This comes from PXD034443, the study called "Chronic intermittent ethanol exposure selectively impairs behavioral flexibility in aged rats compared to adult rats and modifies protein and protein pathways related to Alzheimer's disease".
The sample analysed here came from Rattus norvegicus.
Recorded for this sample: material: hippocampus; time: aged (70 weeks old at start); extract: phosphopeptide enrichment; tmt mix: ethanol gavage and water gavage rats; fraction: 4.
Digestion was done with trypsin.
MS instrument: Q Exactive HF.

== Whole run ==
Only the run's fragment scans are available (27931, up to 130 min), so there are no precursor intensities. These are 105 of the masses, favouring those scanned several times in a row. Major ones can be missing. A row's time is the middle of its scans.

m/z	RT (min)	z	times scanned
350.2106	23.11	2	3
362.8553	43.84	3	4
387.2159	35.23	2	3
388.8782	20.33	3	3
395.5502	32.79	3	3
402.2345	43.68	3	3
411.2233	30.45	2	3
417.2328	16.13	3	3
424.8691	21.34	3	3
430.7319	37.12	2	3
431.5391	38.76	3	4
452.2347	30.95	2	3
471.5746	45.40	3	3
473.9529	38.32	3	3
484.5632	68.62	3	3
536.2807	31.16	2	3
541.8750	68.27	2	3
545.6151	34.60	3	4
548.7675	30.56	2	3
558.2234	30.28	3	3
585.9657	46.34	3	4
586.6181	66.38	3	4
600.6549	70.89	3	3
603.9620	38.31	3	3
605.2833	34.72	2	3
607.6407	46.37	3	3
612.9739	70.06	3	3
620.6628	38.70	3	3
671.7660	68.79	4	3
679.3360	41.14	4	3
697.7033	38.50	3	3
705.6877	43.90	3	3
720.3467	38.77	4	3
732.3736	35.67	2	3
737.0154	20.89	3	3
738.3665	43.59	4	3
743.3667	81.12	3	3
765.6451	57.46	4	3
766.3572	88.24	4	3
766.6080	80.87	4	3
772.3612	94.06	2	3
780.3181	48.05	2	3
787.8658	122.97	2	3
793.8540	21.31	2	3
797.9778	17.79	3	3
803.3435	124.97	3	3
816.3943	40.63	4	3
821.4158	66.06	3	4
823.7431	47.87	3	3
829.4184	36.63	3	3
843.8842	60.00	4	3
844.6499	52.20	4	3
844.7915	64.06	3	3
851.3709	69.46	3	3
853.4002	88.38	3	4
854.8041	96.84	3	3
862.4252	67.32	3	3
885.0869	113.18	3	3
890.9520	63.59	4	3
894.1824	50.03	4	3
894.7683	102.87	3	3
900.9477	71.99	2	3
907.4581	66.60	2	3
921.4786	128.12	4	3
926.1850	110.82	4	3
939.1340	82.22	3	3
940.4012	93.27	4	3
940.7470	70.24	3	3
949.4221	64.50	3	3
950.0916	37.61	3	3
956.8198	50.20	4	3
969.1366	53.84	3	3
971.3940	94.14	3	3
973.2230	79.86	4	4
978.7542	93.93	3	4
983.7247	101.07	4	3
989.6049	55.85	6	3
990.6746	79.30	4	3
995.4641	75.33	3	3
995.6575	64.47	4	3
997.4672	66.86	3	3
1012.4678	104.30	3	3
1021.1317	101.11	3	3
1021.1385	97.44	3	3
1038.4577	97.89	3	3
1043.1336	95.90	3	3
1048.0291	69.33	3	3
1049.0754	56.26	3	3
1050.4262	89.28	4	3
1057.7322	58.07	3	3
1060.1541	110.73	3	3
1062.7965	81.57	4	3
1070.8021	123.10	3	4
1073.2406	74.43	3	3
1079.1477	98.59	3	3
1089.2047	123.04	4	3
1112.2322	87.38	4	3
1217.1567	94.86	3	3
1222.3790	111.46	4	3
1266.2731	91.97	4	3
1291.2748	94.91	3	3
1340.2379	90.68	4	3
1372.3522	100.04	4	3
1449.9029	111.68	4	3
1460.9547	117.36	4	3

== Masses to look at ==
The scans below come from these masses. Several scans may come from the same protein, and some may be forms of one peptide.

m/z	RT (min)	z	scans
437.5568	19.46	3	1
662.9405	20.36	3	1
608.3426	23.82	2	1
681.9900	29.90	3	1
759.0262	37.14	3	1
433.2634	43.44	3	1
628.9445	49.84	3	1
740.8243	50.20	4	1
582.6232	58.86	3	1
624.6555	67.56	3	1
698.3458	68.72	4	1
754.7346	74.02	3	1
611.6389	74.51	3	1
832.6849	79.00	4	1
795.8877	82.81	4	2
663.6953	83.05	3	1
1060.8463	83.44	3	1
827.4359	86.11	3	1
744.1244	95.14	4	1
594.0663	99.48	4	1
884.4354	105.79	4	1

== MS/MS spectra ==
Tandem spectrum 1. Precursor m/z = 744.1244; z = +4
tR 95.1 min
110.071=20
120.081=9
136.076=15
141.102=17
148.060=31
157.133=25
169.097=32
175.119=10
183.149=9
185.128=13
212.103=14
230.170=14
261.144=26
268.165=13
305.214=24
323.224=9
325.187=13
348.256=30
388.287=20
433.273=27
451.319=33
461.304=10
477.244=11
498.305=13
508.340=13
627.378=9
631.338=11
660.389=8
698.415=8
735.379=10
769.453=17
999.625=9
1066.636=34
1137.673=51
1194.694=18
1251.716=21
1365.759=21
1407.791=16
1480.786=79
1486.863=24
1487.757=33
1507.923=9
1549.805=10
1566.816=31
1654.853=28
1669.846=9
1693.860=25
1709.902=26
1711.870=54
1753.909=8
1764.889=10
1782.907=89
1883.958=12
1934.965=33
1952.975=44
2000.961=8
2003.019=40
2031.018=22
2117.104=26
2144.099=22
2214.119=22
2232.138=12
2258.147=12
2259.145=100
Peak identities: 148.060 y1 +E; 261.144 y2 +L; 498.305 b3^2 +[+304.2071]-EK[+304.2071]E; 1066.636 b4 +A; 1137.673 b5 +A; 1194.694 b6 +G; 1251.716 b7 +G; 1365.759 b8 +N; 1480.786 b9 +D; 1654.853 b11 +SS; 1711.870 b12 +G; 1782.907 b13 +A; 1883.958 b14 +T; 1549.805 b10-H2O; 1693.860 b12-H2O; 1764.889 b13-H2O; 1952.975 b15-H3PO4; 268.165 internal PAV; 325.187 internal PIN; 305.214 cleaved tag
Match: [+304.2071]-EK[+304.2071]EAAGGNDSSGATS[+79.9663]PINPAVALE
Confidence: near certain, 98%
Protein: Neural cell adhesion molecule L1 (L1cam, Q05695)

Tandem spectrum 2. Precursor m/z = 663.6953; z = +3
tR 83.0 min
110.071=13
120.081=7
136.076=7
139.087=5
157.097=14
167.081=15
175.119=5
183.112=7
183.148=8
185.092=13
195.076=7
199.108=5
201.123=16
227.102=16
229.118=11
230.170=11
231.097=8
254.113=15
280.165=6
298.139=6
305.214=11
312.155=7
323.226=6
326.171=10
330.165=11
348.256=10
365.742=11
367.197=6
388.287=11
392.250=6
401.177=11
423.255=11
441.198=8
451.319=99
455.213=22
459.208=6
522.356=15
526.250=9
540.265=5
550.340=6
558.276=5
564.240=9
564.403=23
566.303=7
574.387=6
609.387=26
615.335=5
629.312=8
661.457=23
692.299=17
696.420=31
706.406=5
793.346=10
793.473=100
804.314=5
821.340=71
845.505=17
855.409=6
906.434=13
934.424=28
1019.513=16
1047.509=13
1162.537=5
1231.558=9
Peak identities: 451.319 y1 +K[+304.2071]; 522.356 y2 +A; 609.387 y3 +S; 696.420 y4 +S; 793.473 y5 +P; 229.118 b2 +EV; 330.165 b3 +T; 459.208 b4 +E; 558.276 b5 +V; 629.312 b6 +A; 855.409 b8 +PE; 312.155 b3-H2O; 441.198 b4-H2O; 540.265 b5-H2O; 201.123 a2; 298.139 internal APE; 326.171 internal PEV; 455.213 internal PEVE; 305.214 cleaved tag
Match: EVTEVAPEVEIPSSAK[+304.2071]
Confidence: near certain, 99%
Protein: Microtubule-associated protein (Map2, A0A8I6GHK9)

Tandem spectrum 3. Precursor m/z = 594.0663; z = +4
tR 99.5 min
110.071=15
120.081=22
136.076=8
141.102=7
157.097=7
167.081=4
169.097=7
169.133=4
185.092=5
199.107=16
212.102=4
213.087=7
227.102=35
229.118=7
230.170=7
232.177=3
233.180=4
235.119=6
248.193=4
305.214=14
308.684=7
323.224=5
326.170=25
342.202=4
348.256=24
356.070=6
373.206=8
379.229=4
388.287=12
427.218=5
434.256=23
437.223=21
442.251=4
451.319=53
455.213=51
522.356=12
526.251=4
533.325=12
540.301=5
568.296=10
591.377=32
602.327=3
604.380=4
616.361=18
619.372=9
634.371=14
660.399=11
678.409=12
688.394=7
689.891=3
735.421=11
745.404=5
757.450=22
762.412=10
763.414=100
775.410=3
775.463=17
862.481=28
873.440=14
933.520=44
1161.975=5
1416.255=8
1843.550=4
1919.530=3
Peak identities: 451.319 y1 +K[+304.2071]; 522.356 y2 +A; 873.440 y5 +PSS[+79.9663]; 437.223 y5^2; 434.256 b1 +[+304.2071]-E; 533.325 b2 +V; 634.371 b3 +T; 763.414 b4 +E; 862.481 b5 +V; 933.520 b6 +A; 591.377 y3-H3PO4; 678.409 y4-H3PO4; 775.463 y5-H3PO4; 616.361 b3-H2O; 745.404 b4-H2O; 735.421 a4; 141.102 internal AP-CO; 157.097 internal PS-CO; 167.081 internal PS-H2O; 169.097 internal AP; 185.092 internal PS; 199.107 internal PE-CO; 227.102 internal PE; 229.118 internal EV; 326.170 internal PEV; 342.202 internal VEI; 427.218 internal EIPS; 455.213 internal PEVE; 568.296 internal PEVEI; 305.214 cleaved tag
Match: [+304.2071]-EVTEVAPEVEIPSS[+79.9663]AK[+304.2071]
Confidence: very likely, 90%
Runners-up: [+304.2071]-EVTEVAPEVEIPS[+79.9663]SAK[+304.2071] [long shot, 10%]
The doubt is over which residue is modified.
Protein: Microtubule-associated protein (Map2, A0A8I6GHK9)

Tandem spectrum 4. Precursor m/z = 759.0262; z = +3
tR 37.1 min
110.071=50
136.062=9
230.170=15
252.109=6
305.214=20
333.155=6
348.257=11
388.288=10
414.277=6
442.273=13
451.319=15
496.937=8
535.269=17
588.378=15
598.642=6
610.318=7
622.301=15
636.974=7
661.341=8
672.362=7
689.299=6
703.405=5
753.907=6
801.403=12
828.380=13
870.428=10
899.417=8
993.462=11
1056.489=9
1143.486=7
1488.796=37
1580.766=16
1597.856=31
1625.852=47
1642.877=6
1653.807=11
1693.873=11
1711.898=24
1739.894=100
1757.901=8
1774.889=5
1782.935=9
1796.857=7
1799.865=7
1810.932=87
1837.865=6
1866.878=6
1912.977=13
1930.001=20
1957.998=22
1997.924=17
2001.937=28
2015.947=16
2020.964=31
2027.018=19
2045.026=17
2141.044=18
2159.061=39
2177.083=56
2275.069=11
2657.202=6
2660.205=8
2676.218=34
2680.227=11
Peak identities: 689.299 y6; 442.273 b1 +[+304.2071]-H; 672.362 b3 +TE; 801.403 b4 +E; 1837.865 b10; 870.428 b5-H3PO4; 1056.489 b7-H3PO4; 1488.796 b8-H3PO4; 1625.852 b9-H3PO4; 1739.894 b10-H3PO4; 1810.932 b11-H3PO4; 1957.998 b12-H3PO4; 2045.026 b13-H3PO4; 414.277 a1; 2275.069 prec; 333.155 internal NAF; 110.071 immonium H; 305.214 cleaved tag
Match: [+304.2071]-HTEES[+79.9663]GEK[+304.2071]HNAFSN
Confidence: likely, 80%
Runners-up: [+304.2071]-HTEESGEK[+304.2071]HNAFS[+79.9663]N [long shot, 15%]
The doubt is over which residue is modified.
Protein: Secretogranin-1 (Chgb, O35314)

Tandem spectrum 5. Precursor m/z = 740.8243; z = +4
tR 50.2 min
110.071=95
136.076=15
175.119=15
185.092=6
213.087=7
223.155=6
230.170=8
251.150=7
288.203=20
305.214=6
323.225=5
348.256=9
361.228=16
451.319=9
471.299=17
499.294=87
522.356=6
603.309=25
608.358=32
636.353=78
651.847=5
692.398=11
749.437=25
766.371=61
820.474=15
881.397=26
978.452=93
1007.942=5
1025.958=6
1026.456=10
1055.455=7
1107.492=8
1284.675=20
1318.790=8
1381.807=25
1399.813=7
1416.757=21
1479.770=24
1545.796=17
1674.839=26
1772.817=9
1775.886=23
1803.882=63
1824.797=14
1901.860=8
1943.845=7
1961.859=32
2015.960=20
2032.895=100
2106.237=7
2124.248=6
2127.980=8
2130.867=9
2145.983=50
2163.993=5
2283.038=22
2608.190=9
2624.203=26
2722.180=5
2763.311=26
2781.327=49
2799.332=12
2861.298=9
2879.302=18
Peak identities: 175.119 y1 +R; 288.203 y2 +L; 603.309 y5 +GEE; 766.371 y6 +Y; 881.397 y7 +D; 978.452 y8 +P; 1107.492 y9 +E; 499.294 b2 +[+304.2071]-GH; 636.353 b3 +H; 749.437 b4 +L; 820.474 b5 +A; 471.299 a2; 608.358 a3; 185.092 internal PD-CO; 213.087 internal PD; 223.155 internal HL-CO; 251.150 internal HL; 110.071 immonium H; 136.076 immonium Y; 305.214 cleaved tag
Match: [+304.2071]-GHHLAHY[+79.9663]RAS[+79.9663]EEEPDYGEELR at M+1
Confidence: near certain, 99%
Protein: Secretogranin-1 (Chgb, O35314)

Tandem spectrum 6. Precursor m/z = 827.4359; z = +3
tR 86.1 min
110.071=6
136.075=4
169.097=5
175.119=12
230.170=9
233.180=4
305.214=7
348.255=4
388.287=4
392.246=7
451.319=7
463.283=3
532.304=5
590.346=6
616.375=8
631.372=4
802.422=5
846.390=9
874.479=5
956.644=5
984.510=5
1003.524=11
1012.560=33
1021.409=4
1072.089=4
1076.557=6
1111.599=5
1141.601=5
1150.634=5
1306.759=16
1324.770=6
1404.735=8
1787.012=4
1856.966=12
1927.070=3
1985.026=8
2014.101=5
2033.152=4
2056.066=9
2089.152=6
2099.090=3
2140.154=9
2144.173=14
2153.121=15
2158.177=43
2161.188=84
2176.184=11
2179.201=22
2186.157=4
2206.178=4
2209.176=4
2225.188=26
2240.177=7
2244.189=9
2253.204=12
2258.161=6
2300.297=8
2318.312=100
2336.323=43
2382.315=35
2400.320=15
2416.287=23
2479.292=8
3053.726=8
Peak identities: 175.119 y1 +R; 1076.557 y9; 392.246 b1 +[+304.2071]-S; 463.283 b2 +A; 1404.735 b7; 802.422 y7-CH4SO; 1012.560 y9-CH4SO; 1141.601 y10-CH4SO; 1787.012 y13-CH4SO; 532.304 b3-H3PO4; 631.372 b4-H3PO4; 1306.759 b7-H3PO4; 305.214 cleaved tag
Match: [+304.2071]-SAS[+79.9663]VNK[+304.2071]EPIC[+57.0215]LTGIM[+15.9949]R
Confidence: very likely, 90%
Protein: LIM domain 7 (Lmo7, A0ABK0LP56)

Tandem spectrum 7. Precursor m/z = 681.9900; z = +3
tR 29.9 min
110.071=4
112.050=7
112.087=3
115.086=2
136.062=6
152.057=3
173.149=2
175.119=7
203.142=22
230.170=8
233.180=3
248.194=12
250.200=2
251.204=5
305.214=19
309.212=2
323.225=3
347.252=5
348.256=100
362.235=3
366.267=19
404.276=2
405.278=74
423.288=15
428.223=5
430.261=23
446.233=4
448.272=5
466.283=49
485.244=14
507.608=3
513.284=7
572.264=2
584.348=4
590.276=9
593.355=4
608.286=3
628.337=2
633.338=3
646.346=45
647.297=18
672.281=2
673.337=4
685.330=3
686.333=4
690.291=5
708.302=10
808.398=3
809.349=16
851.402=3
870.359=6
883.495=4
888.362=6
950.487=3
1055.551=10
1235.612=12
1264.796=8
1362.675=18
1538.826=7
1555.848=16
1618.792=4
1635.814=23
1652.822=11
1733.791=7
Peak identities: nothing assigned
Match: unassigned

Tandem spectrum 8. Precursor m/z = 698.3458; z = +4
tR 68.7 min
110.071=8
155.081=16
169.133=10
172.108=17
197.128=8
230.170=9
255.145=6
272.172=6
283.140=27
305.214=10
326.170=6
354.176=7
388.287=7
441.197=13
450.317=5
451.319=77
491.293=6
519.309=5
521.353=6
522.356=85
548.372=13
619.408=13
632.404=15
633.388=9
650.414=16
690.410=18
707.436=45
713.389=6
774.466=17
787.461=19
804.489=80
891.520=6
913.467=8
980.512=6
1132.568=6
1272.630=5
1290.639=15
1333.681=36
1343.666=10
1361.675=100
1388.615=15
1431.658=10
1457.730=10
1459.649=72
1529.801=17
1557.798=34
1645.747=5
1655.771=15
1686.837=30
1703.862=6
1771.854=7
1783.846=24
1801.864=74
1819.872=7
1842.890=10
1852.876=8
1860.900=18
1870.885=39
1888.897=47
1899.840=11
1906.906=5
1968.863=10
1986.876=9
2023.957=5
Peak identities: 451.319 y1 +K[+304.2071]; 522.356 y2 +A; 650.414 y3 +Q; 707.436 y4 +G; 804.489 y5 +P; 891.520 y6 +S; 491.293 b1 +[+304.2071]-W; 1388.615 b9; 1459.649 b10 +A; 1655.771 b12 +PV; 1899.840 b14 +ED; 1986.876 b15 +S; 632.404 y3-H2O; 633.388 y3-NH3; 690.410 y4-NH3; 787.461 y5-NH3; 1132.568 b7-H3PO4; 1290.639 b9-H3PO4; 1361.675 b10-H3PO4; 1557.798 b12-H3PO4; 1686.837 b13-H3PO4; 1801.864 b14-H3PO4; 1888.897 b15-H3PO4; 1968.863 b15-H2O; 1431.658 a10; 155.081 internal PG; 169.133 internal PV-CO; 197.128 internal PV; 283.140 internal PGQ; 326.170 internal PVE; 354.176 internal PGQA; 441.197 internal PVED; 305.214 cleaved tag
Match: [+304.2071]-WAS[+79.9663]SREETGAPVEDSPGQAK[+304.2071]
Confidence: toss-up, 60%
Runners-up: [+304.2071]-WASS[+79.9663]REETGAPVEDSPGQAK[+304.2071] [long shot, 35%]
The doubt is over which residue is modified.
Protein: Secretogranin-1 (Chgb, O35314)

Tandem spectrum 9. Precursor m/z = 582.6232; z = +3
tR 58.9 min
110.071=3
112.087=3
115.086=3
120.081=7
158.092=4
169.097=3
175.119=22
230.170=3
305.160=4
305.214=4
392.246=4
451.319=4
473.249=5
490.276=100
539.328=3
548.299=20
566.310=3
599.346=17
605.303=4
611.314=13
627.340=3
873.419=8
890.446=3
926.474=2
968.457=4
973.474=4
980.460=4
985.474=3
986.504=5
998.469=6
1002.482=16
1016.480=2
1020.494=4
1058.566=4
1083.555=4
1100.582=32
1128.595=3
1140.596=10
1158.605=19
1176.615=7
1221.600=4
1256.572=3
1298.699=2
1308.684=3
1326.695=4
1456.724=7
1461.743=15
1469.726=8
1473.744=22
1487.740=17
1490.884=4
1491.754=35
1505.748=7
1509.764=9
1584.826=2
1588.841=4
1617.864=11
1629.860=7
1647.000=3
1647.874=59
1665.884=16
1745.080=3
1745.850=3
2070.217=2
Peak identities: 175.119 y1 +R; 490.276 y4 +PAF; 605.303 y5 +D; 890.446 y7 +ER; 1100.582 y9 +PL; 392.246 b1 +[+304.2071]-S; 1256.572 b8; 158.092 y1-NH3; 305.160 y2-NH3; 473.249 y4-NH3; 873.419 y7-NH3; 986.504 y8-NH3; 1083.555 y9-NH3; 548.299 b3-H3PO4; 1158.605 b8-H3PO4; 1326.695 b10-H3PO4; 1745.850 prec; 169.097 internal PA; 611.314 internal PLERD; 112.087 immonium R-NH3; 120.081 immonium F; 305.214 cleaved tag
Match: [+304.2071]-SSS[+79.9663]PLERDPAFR
Confidence: likely, 80%
Runners-up: [+304.2071]-SS[+79.9663]SPLERDPAFR [long shot, 15%]
The doubt is over which residue is modified.
Protein: Syntaxin binding protein 4 (Stxbp4, A0ABK0LQX1)

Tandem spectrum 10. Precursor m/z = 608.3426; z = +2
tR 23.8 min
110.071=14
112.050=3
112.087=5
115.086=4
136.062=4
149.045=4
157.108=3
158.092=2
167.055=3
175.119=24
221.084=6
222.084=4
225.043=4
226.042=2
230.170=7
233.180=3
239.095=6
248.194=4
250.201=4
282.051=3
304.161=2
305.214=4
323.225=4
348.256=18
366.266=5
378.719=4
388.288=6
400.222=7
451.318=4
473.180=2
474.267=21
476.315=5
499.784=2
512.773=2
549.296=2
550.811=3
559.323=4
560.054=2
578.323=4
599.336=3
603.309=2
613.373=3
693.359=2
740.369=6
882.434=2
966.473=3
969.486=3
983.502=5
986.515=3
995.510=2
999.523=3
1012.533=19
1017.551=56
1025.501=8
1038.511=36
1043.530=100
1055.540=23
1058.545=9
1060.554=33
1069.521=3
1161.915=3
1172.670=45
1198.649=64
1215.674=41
Peak identities: nothing assigned
Match: unidentified

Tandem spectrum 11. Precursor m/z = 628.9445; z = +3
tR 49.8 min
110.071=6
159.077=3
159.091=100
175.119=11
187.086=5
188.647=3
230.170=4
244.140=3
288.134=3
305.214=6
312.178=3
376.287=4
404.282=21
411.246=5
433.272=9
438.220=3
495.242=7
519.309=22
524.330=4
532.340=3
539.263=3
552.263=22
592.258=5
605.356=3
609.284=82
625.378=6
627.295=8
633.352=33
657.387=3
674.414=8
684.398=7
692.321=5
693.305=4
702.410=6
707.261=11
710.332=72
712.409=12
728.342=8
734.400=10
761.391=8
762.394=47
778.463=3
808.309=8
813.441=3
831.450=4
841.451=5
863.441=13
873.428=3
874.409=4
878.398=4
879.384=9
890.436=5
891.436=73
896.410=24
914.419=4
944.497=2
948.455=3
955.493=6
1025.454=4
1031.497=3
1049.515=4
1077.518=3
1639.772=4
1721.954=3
Peak identities: 175.119 y1 +R; 707.261 y7; 808.309 y8 +T; 404.282 b1 +[+304.2071]-V; 519.309 b2 +D; 633.352 b3 +N; 762.394 b4 +E; 891.436 b5 +E; 1077.518 b6 +W; 244.140 y2-H3PO4; 438.220 y4-H3PO4; 495.242 y5-H3PO4; 552.263 y6-H3PO4; 609.284 y7-H3PO4; 710.332 y8-H3PO4; 896.410 y9-H3PO4; 1025.454 y10-H3PO4; 873.428 b5-H2O; 874.409 b5-NH3; 376.287 a1; 605.356 a3; 734.400 a4; 863.441 a5; 1049.515 a6; 159.077 internal TG; 288.134 internal WT; 110.071 immonium H; 159.091 immonium W; 305.214 cleaved tag
Match: [+304.2071]-VDNEEWTGGGGHS[+79.9663]R
Confidence: near certain, 99%
Protein: Secretogranin-1 (Chgb, O35314)

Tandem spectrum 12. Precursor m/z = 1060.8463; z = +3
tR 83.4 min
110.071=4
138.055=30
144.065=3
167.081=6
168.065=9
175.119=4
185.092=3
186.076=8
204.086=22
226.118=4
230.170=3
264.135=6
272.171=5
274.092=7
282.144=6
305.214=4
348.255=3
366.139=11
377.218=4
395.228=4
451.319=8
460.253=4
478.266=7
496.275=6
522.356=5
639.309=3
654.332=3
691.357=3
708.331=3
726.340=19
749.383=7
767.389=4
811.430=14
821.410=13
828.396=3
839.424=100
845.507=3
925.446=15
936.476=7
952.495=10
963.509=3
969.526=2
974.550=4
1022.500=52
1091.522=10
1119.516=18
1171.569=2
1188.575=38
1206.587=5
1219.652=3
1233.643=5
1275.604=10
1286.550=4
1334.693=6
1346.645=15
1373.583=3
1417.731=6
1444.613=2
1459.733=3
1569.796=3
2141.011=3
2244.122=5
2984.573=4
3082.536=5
Peak identities: 175.119 y1 +R; 272.171 y2 +P; 460.253 y4 +ST; 654.332 y6 +GH; 828.396 y8 +SS; 925.446 y9 +P; 1022.500 y10 +P; 1286.550 y12 +PS[+79.9663]; 1373.583 y13 +S; 1444.613 y14 +A; 639.309 b3 +[+304.2071]-SSC[+57.0215]; 726.340 b4 +S; 839.424 b5 +L; 936.476 b6 +P; 1233.643 b9 +PSL; 1334.693 b10 +T; 1091.522 y11-H3PO4; 1188.575 y12-H3PO4; 1275.604 y13-H3PO4; 1346.645 y14-H3PO4; 1459.733 y15-H3PO4; 2244.122 y23-H3PO4; 708.331 b4-H2O; 821.410 b5-H2O; 1417.731 b11-H2O; 2141.011 b18-H2O; 811.430 a5; 167.081 internal PS-H2O; 185.092 internal PS; 264.135 internal PPS-H2O; 282.144 internal PPS; 395.228 internal SLPP; 496.275 internal PPSLT; 110.071 immonium H; 305.214 cleaved tag
Match: [+304.2071]-SSC[+57.0215]SLPPSLTTSTLASPS[+79.9663]PPSSGHSTPR
Confidence: near certain, 98%
Protein: Liprin-alpha-3 (Ppfia3, Q91Z79)

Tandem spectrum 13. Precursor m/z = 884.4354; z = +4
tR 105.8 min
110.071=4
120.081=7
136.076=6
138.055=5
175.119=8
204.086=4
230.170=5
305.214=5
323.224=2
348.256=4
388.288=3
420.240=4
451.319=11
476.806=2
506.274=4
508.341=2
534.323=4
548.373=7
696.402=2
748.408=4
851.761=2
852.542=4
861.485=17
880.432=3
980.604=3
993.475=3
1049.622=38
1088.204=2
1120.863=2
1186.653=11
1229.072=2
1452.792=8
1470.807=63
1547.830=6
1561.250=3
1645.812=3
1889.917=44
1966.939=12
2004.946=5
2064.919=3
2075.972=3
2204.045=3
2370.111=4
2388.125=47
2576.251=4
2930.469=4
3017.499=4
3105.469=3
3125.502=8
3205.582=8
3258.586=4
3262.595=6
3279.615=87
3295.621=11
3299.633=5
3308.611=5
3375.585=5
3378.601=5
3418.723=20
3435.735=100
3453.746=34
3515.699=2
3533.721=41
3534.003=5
Peak identities: 175.119 y1 +R; 506.274 y4 +MLS; 748.408 y6 +LE; 861.485 y7 +I; 1186.653 y10 +PID; 1470.807 y12 +QR; 1889.917 y16; 2004.946 y17 +N[+0.9840]; 2075.972 y18 +A; 2204.045 y19 +Q; 420.240 b1 +[+304.2071]-D; 852.542 b2 +K[+304.2071]; 980.604 b3 +Q; 534.323 b4^2 +S; 1645.812 b9; 2064.919 b13; 1120.863 b24^3; 1452.792 y12-H2O; 2370.111 y21-H3PO4; 1229.072 y22-H3PO4^2; 3017.499 y24-H3PO4; 1049.622 b4-H2O; 1547.830 b9-H3PO4; 1966.939 b13-H3PO4; 2576.251 b18-H3PO4; 3262.595 b24-H3PO4; 305.214 cleaved tag
Match: [+304.2071]-DK[+304.2071]QSPS[+79.9663]QAN[+0.9840]GC[+57.0215]SDQRPIDILEMLSR
Confidence: very likely, 90%
Protein: 5'-(N(7)-methylguanosine 5'-triphospho)-[mRNA] hydrolase (Dcp1a, D4AE80)

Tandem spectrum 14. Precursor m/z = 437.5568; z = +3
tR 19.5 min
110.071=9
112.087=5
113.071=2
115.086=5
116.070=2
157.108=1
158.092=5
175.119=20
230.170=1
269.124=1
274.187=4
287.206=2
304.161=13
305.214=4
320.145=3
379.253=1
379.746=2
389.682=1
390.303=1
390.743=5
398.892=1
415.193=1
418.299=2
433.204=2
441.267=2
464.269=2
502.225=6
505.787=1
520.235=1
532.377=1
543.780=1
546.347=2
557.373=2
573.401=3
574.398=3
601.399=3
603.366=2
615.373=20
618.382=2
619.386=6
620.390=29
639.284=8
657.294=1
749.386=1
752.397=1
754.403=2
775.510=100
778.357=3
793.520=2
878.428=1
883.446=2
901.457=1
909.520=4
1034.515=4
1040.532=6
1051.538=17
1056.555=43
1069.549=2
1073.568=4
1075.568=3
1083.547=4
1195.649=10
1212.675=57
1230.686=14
Peak identities: 175.119 y1 +R; 304.161 y2 +E; 433.204 y3 +E; 418.299 b1 +[+304.2071]-I; 574.398 b2 +R; 157.108 y1-H2O; 158.092 y1-NH3; 415.193 y3-H2O; 502.225 y4-H3PO4; 639.284 y5-H3PO4; 320.145 y5-H3PO4^2; 557.373 b2-NH3; 390.743 b4-H3PO4^2; 909.520 b5-H3PO4; 390.303 a1; 110.071 immonium H; 112.087 immonium R-NH3; 305.214 cleaved tag
Match: [+304.2071]-IRHS[+79.9663]EER
Confidence: near certain, 99%
Protein: Secretogranin-1 (Chgb, O35314)

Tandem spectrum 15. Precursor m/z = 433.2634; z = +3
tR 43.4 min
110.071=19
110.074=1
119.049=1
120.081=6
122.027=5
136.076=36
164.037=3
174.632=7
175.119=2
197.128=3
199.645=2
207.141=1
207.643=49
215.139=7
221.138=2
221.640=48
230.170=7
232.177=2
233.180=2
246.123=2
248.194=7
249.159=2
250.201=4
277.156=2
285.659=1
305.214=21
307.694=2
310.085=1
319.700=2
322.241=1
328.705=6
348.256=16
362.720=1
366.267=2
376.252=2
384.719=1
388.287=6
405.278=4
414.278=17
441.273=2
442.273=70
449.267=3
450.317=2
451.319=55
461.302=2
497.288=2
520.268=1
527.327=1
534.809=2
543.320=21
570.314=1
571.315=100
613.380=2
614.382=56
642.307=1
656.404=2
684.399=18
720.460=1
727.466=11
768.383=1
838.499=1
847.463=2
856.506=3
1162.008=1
Peak identities: 451.319 y1 +K[+304.2071]; 614.382 y2 +Y; 307.694 y2^2; 727.466 y3 +L; 856.506 y4 +E; 442.273 b4; 571.315 b5 +E; 684.399 b6 +L; 847.463 b7 +Y; 838.499 y4-H2O; 197.128 internal LT-H2O; 215.139 internal LT; 249.159 internal LY-CO; 277.156 internal LY; 136.076 immonium Y; 305.214 cleaved tag
Match: NILTELYK[+304.2071]
Confidence: likely, 65%
Runners-up: another sequence or form [long shot, 35%]
Protein: Formin 1 (Fmn1, D4A4Y9), if the peptide is right

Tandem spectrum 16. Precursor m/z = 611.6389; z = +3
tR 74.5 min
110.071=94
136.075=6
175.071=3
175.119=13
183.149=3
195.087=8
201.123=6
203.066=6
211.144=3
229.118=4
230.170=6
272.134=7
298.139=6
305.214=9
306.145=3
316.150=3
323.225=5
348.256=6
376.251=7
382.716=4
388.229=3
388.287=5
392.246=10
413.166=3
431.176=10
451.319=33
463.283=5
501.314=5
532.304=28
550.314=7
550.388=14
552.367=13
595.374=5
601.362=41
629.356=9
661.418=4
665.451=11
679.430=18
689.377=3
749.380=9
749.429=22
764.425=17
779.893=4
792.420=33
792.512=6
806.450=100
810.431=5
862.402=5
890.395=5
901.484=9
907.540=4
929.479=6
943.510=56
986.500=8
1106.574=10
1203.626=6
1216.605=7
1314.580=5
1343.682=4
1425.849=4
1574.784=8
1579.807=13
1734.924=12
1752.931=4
Peak identities: 175.119 y1 +R; 388.229 y3 +VN; 501.314 y4 +I; 749.429 y6 +FT; 806.450 y7 +G; 943.510 y8 +H; 1106.574 y9 +Y; 1203.626 y10 +P; 392.246 b1 +[+304.2071]-S; 463.283 b2 +A; 890.395 b5 +S[+79.9663]PY; 272.134 y2-NH3; 1343.682 y12-H3PO4; 532.304 b3-H3PO4; 629.356 b4-H3PO4; 792.420 b5-H3PO4; 929.479 b6-H3PO4; 986.500 b7-H3PO4; 1314.580 b9-H2O; 862.402 a5; 195.087 internal HG; 306.145 internal GFT; 110.071 immonium H; 136.075 immonium Y; 305.214 cleaved tag
Match: [+304.2071]-SAS[+79.9663]PYHGFTIVNR
Confidence: near certain, 99%
Protein: 5'-(N(7)-methylguanosine 5'-triphospho)-[mRNA] hydrolase (Dcp1a, D4AE80)

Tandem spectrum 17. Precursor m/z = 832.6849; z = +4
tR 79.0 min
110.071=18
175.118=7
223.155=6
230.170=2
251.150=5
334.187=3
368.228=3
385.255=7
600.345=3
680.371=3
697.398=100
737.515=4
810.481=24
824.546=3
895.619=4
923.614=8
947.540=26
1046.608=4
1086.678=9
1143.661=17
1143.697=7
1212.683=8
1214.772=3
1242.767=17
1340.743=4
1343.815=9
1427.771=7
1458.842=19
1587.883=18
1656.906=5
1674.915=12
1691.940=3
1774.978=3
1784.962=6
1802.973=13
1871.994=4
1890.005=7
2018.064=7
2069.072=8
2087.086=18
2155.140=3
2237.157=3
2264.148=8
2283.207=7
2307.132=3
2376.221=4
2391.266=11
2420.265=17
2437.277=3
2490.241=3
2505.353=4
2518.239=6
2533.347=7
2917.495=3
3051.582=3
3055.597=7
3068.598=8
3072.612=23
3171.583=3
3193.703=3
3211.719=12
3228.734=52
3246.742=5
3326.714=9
Peak identities: 175.118 y1 +R; 385.255 y3 +PI; 600.345 y5 +SQ; 697.398 y6 +P; 810.481 y7 +I; 947.540 y8 +H; 1046.608 y9 +V; 1143.661 y10 +P; 737.515 b1 +[+304.2071]-K[+304.2071]; 824.546 b2 +S; 923.614 b3 +V; 1086.678 b4 +Y; 1143.697 b5 +G; 1242.767 b6 +V; 1343.815 b7 +T; 1458.842 b8 +D; 1587.883 b9 +E; 1674.915 b10 +S; 1802.973 b11 +Q; 1890.005 b12 +S; 2018.064 b13 +Q; 2518.239 b17; 368.228 y3-NH3; 680.371 y6-NH3; 1212.683 y11-H3PO4; 1340.743 y12-H3PO4; 1427.771 y13-H3PO4; 2307.132 y21-H3PO4; 1656.906 b10-H2O; 1784.962 b11-H2O; 1871.994 b12-H2O; 2087.086 b14-H3PO4; 2283.207 b16-H3PO4; 2420.265 b17-H3PO4; 2533.347 b18-H3PO4; 895.619 a3; 1214.772 a6; 1774.978 a11; 2490.241 a17; 223.155 internal HI-CO; 251.150 internal HI; 334.187 internal PVH; 110.071 immonium H
Match: [+304.2071]-K[+304.2071]SVYGVTDESQSQS[+79.9663]PVHIPSQPIR
Confidence: near certain, 99%
Protein: RCG20857 (rCG_20857, A6JDP6)

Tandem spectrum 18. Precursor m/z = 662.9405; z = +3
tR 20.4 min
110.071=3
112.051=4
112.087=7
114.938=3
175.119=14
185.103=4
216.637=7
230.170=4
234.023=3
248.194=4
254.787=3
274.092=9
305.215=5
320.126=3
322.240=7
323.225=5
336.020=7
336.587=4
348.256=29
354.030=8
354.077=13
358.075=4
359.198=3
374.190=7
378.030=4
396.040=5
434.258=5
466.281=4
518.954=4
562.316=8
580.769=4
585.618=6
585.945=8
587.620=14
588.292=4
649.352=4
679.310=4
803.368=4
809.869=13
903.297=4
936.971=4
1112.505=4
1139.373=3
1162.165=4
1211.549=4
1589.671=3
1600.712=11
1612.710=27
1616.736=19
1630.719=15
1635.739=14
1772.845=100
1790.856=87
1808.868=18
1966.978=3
Peak identities: 175.119 y1 +R; 216.637 y3^2 +TR; 374.190 y6^2 +GEE; 434.258 b1 +[+304.2071]-E; 562.316 b2 +Q; 580.769 y10-H3PO4^2; 112.087 immonium R-NH3; 305.215 cleaved tag
Match: [+304.2071]-EQS[+79.9663]SQES[+79.9663]GEETRR
Confidence: toss-up, 40%
Runners-up: [+304.2071]-EQSS[+79.9663]QES[+79.9663]GEETRR [long shot, 30%]; [+304.2071]-EQS[+79.9663]S[+79.9663]QESGEETRR [long shot, 20%]
The doubt is over which residue is modified.
Protein: Secretogranin-1 (Chgb, O35314)

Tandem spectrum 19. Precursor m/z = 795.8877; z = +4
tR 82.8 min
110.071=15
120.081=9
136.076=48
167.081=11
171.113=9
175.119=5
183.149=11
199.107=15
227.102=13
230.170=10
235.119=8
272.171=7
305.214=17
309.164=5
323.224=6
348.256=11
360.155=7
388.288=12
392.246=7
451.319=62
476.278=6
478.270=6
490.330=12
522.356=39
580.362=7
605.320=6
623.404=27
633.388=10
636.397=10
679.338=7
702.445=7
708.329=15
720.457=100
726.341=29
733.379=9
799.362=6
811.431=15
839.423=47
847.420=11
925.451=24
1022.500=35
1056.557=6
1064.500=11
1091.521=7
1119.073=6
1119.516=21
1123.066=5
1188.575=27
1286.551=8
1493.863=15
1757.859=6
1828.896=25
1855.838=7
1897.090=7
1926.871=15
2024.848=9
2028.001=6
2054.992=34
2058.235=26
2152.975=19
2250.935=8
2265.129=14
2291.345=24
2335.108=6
Same neutral mass as scan 12, in a different charge state. Recurring here: that scan's b4, b5, y1, y2, y9, y10 and y12.
Peak identities: 175.119 y1 +R; 272.171 y2 +P; 925.451 y9; 1022.500 y10 +P; 1286.551 y12 +PS[+79.9663]; 392.246 b1 +[+304.2071]-S; 726.341 b4 +SC[+57.0215]S; 839.423 b5 +L; 1091.521 y11-H3PO4; 1188.575 y12-H3PO4; 708.329 b4-H2O; 2335.108 b20-H2O; 811.431 a5; 110.071 immonium H; 305.214 cleaved tag
Match: [+304.2071]-SSC[+57.0215]SLPPSLTTSTLASPS[+79.9663]PPSSGHSTPR
Confidence: very likely, 90%
Protein: Liprin-alpha-3 (Ppfia3, Q91Z79)

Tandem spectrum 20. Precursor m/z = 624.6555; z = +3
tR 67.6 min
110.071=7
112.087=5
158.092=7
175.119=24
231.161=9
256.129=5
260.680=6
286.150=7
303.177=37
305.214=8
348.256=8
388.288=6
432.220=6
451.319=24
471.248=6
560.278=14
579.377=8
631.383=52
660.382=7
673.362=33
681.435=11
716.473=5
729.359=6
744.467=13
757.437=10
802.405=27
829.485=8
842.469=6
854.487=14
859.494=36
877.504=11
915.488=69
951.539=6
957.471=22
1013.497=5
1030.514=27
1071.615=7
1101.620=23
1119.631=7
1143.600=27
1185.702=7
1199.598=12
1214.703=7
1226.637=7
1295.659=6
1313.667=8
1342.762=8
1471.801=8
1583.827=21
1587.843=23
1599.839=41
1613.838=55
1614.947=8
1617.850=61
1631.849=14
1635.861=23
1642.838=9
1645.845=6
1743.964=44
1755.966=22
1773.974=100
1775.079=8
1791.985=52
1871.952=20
Peak identities: 175.119 y1 +R; 303.177 y2 +Q; 432.220 y3 +E; 560.278 y4 +Q; 673.362 y5 +I; 802.405 y6 +E; 915.488 y7 +L; 1030.514 y8 +D; 1143.600 y9 +L; 231.161 b1^2 +[+304.2071]-R; 729.359 b3 +ST[+79.9663]; 957.471 b5 +LD; 1199.598 b7 +LE; 158.092 y1-NH3; 286.150 y2-NH3; 1013.497 y8-NH3; 1226.637 y10-H3PO4; 1313.667 y11-H3PO4; 631.383 b3-H3PO4; 744.467 b4-H3PO4; 859.494 b5-H3PO4; 1101.620 b7-H3PO4; 1214.703 b8-H3PO4; 1295.659 b8-NH3; 1342.762 b9-H3PO4; 1471.801 b10-H3PO4; 1871.952 prec; 471.248 internal LDLE; 112.087 immonium R-NH3; 305.214 cleaved tag
Match: [+304.2071]-RST[+79.9663]LDLEIQEQR
Confidence: toss-up, 55%
Runners-up: [+304.2071]-RS[+79.9663]TLDLEIQEQR [toss-up, 40%]
The doubt is over which residue is modified.
Protein: Kinesin family member 16B (Kif16b, A0ABK0L5F9)

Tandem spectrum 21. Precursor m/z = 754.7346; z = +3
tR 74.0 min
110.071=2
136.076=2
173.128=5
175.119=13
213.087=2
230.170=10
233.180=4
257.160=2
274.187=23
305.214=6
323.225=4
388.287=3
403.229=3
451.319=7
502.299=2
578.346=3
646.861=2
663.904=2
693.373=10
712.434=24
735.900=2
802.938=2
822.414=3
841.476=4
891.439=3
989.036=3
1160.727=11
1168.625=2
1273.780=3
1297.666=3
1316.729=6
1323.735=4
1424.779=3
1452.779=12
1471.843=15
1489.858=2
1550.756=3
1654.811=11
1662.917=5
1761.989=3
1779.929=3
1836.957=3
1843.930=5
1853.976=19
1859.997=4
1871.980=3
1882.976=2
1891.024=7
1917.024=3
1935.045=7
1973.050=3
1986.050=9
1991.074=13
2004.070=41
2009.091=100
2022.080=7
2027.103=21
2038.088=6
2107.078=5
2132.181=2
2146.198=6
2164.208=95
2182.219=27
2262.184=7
Peak identities: nothing assigned
Match: no peptide assigned

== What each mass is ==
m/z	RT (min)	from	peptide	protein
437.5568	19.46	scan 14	[+304.2071]-IRHS[+79.9663]EER	Chgb
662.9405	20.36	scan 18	[+304.2071]-EQS[+79.9663]SQES[+79.9663]GEETRR (site uncertain)	Chgb
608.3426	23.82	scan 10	unassigned	-
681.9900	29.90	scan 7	unassigned	-
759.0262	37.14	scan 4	[+304.2071]-HTEES[+79.9663]GEK[+304.2071]HNAFSN (site uncertain)	Chgb
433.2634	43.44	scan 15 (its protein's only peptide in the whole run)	NILTELYK[+304.2071] (uncertain)	Fmn1, if the peptide is right (rests on one peptide)
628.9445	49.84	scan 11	[+304.2071]-VDNEEWTGGGGHS[+79.9663]R	Chgb
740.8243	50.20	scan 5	[+304.2071]-GHHLAHY[+79.9663]RAS[+79.9663]EEEPDYGEELR at M+1	Chgb
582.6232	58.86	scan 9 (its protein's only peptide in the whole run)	[+304.2071]-SSS[+79.9663]PLERDPAFR (site uncertain)	Stxbp4 (rests on one peptide)
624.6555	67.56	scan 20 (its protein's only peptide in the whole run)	[+304.2071]-RST[+79.9663]LDLEIQEQR (site uncertain)	Kif16b (rests on one peptide)
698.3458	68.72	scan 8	[+304.2071]-WAS[+79.9663]SREETGAPVEDSPGQAK[+304.2071] (site uncertain)	Chgb
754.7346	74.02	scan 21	unassigned	-
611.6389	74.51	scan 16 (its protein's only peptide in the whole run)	[+304.2071]-SAS[+79.9663]PYHGFTIVNR	Dcp1a (rests on one peptide)
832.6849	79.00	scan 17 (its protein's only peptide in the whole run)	[+304.2071]-K[+304.2071]SVYGVTDESQSQS[+79.9663]PVHIPSQPIR	RCG20857 (A6JDP6) (rests on one peptide)
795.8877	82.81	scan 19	[+304.2071]-SSC[+57.0215]SLPPSLTTSTLASPS[+79.9663]PPSSGHSTPR	Ppfia3
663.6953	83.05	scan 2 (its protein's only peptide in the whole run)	EVTEVAPEVEIPSSAK[+304.2071]	Map2 (rests on one peptide)
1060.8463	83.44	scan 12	[+304.2071]-SSC[+57.0215]SLPPSLTTSTLASPS[+79.9663]PPSSGHSTPR	Ppfia3
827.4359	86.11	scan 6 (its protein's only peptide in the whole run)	[+304.2071]-SAS[+79.9663]VNK[+304.2071]EPIC[+57.0215]LTGIM[+15.9949]R	Lmo7 (rests on one peptide)
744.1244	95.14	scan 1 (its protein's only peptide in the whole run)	[+304.2071]-EK[+304.2071]EAAGGNDSSGATS[+79.9663]PINPAVALE	L1cam (rests on one peptide)
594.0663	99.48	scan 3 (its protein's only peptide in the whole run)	[+304.2071]-EVTEVAPEVEIPSS[+79.9663]AK[+304.2071] (site uncertain)	Map2 (rests on one peptide)
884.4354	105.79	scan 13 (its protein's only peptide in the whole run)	[+304.2071]-DK[+304.2071]QSPS[+79.9663]QAN[+0.9840]GC[+57.0215]SDQRPIDILEMLSR	Dcp1a (rests on one peptide)

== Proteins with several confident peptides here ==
- Scans 4, 5, 8, 11, 14 and 18: 6 peptides of Secretogranin-1 (Chgb, O35314). These scans cover residues 97-130, 152-158, 186-199, 230-242 and 324-344 of its 675 residues.
- Scans 13 and 16: 2 peptides of 5'-(N(7)-methylguanosine 5'-triphospho)-[mRNA] hydrolase (Dcp1a, D4AE80). These scans cover residues 80-92 and 159-183 of its 601 residues.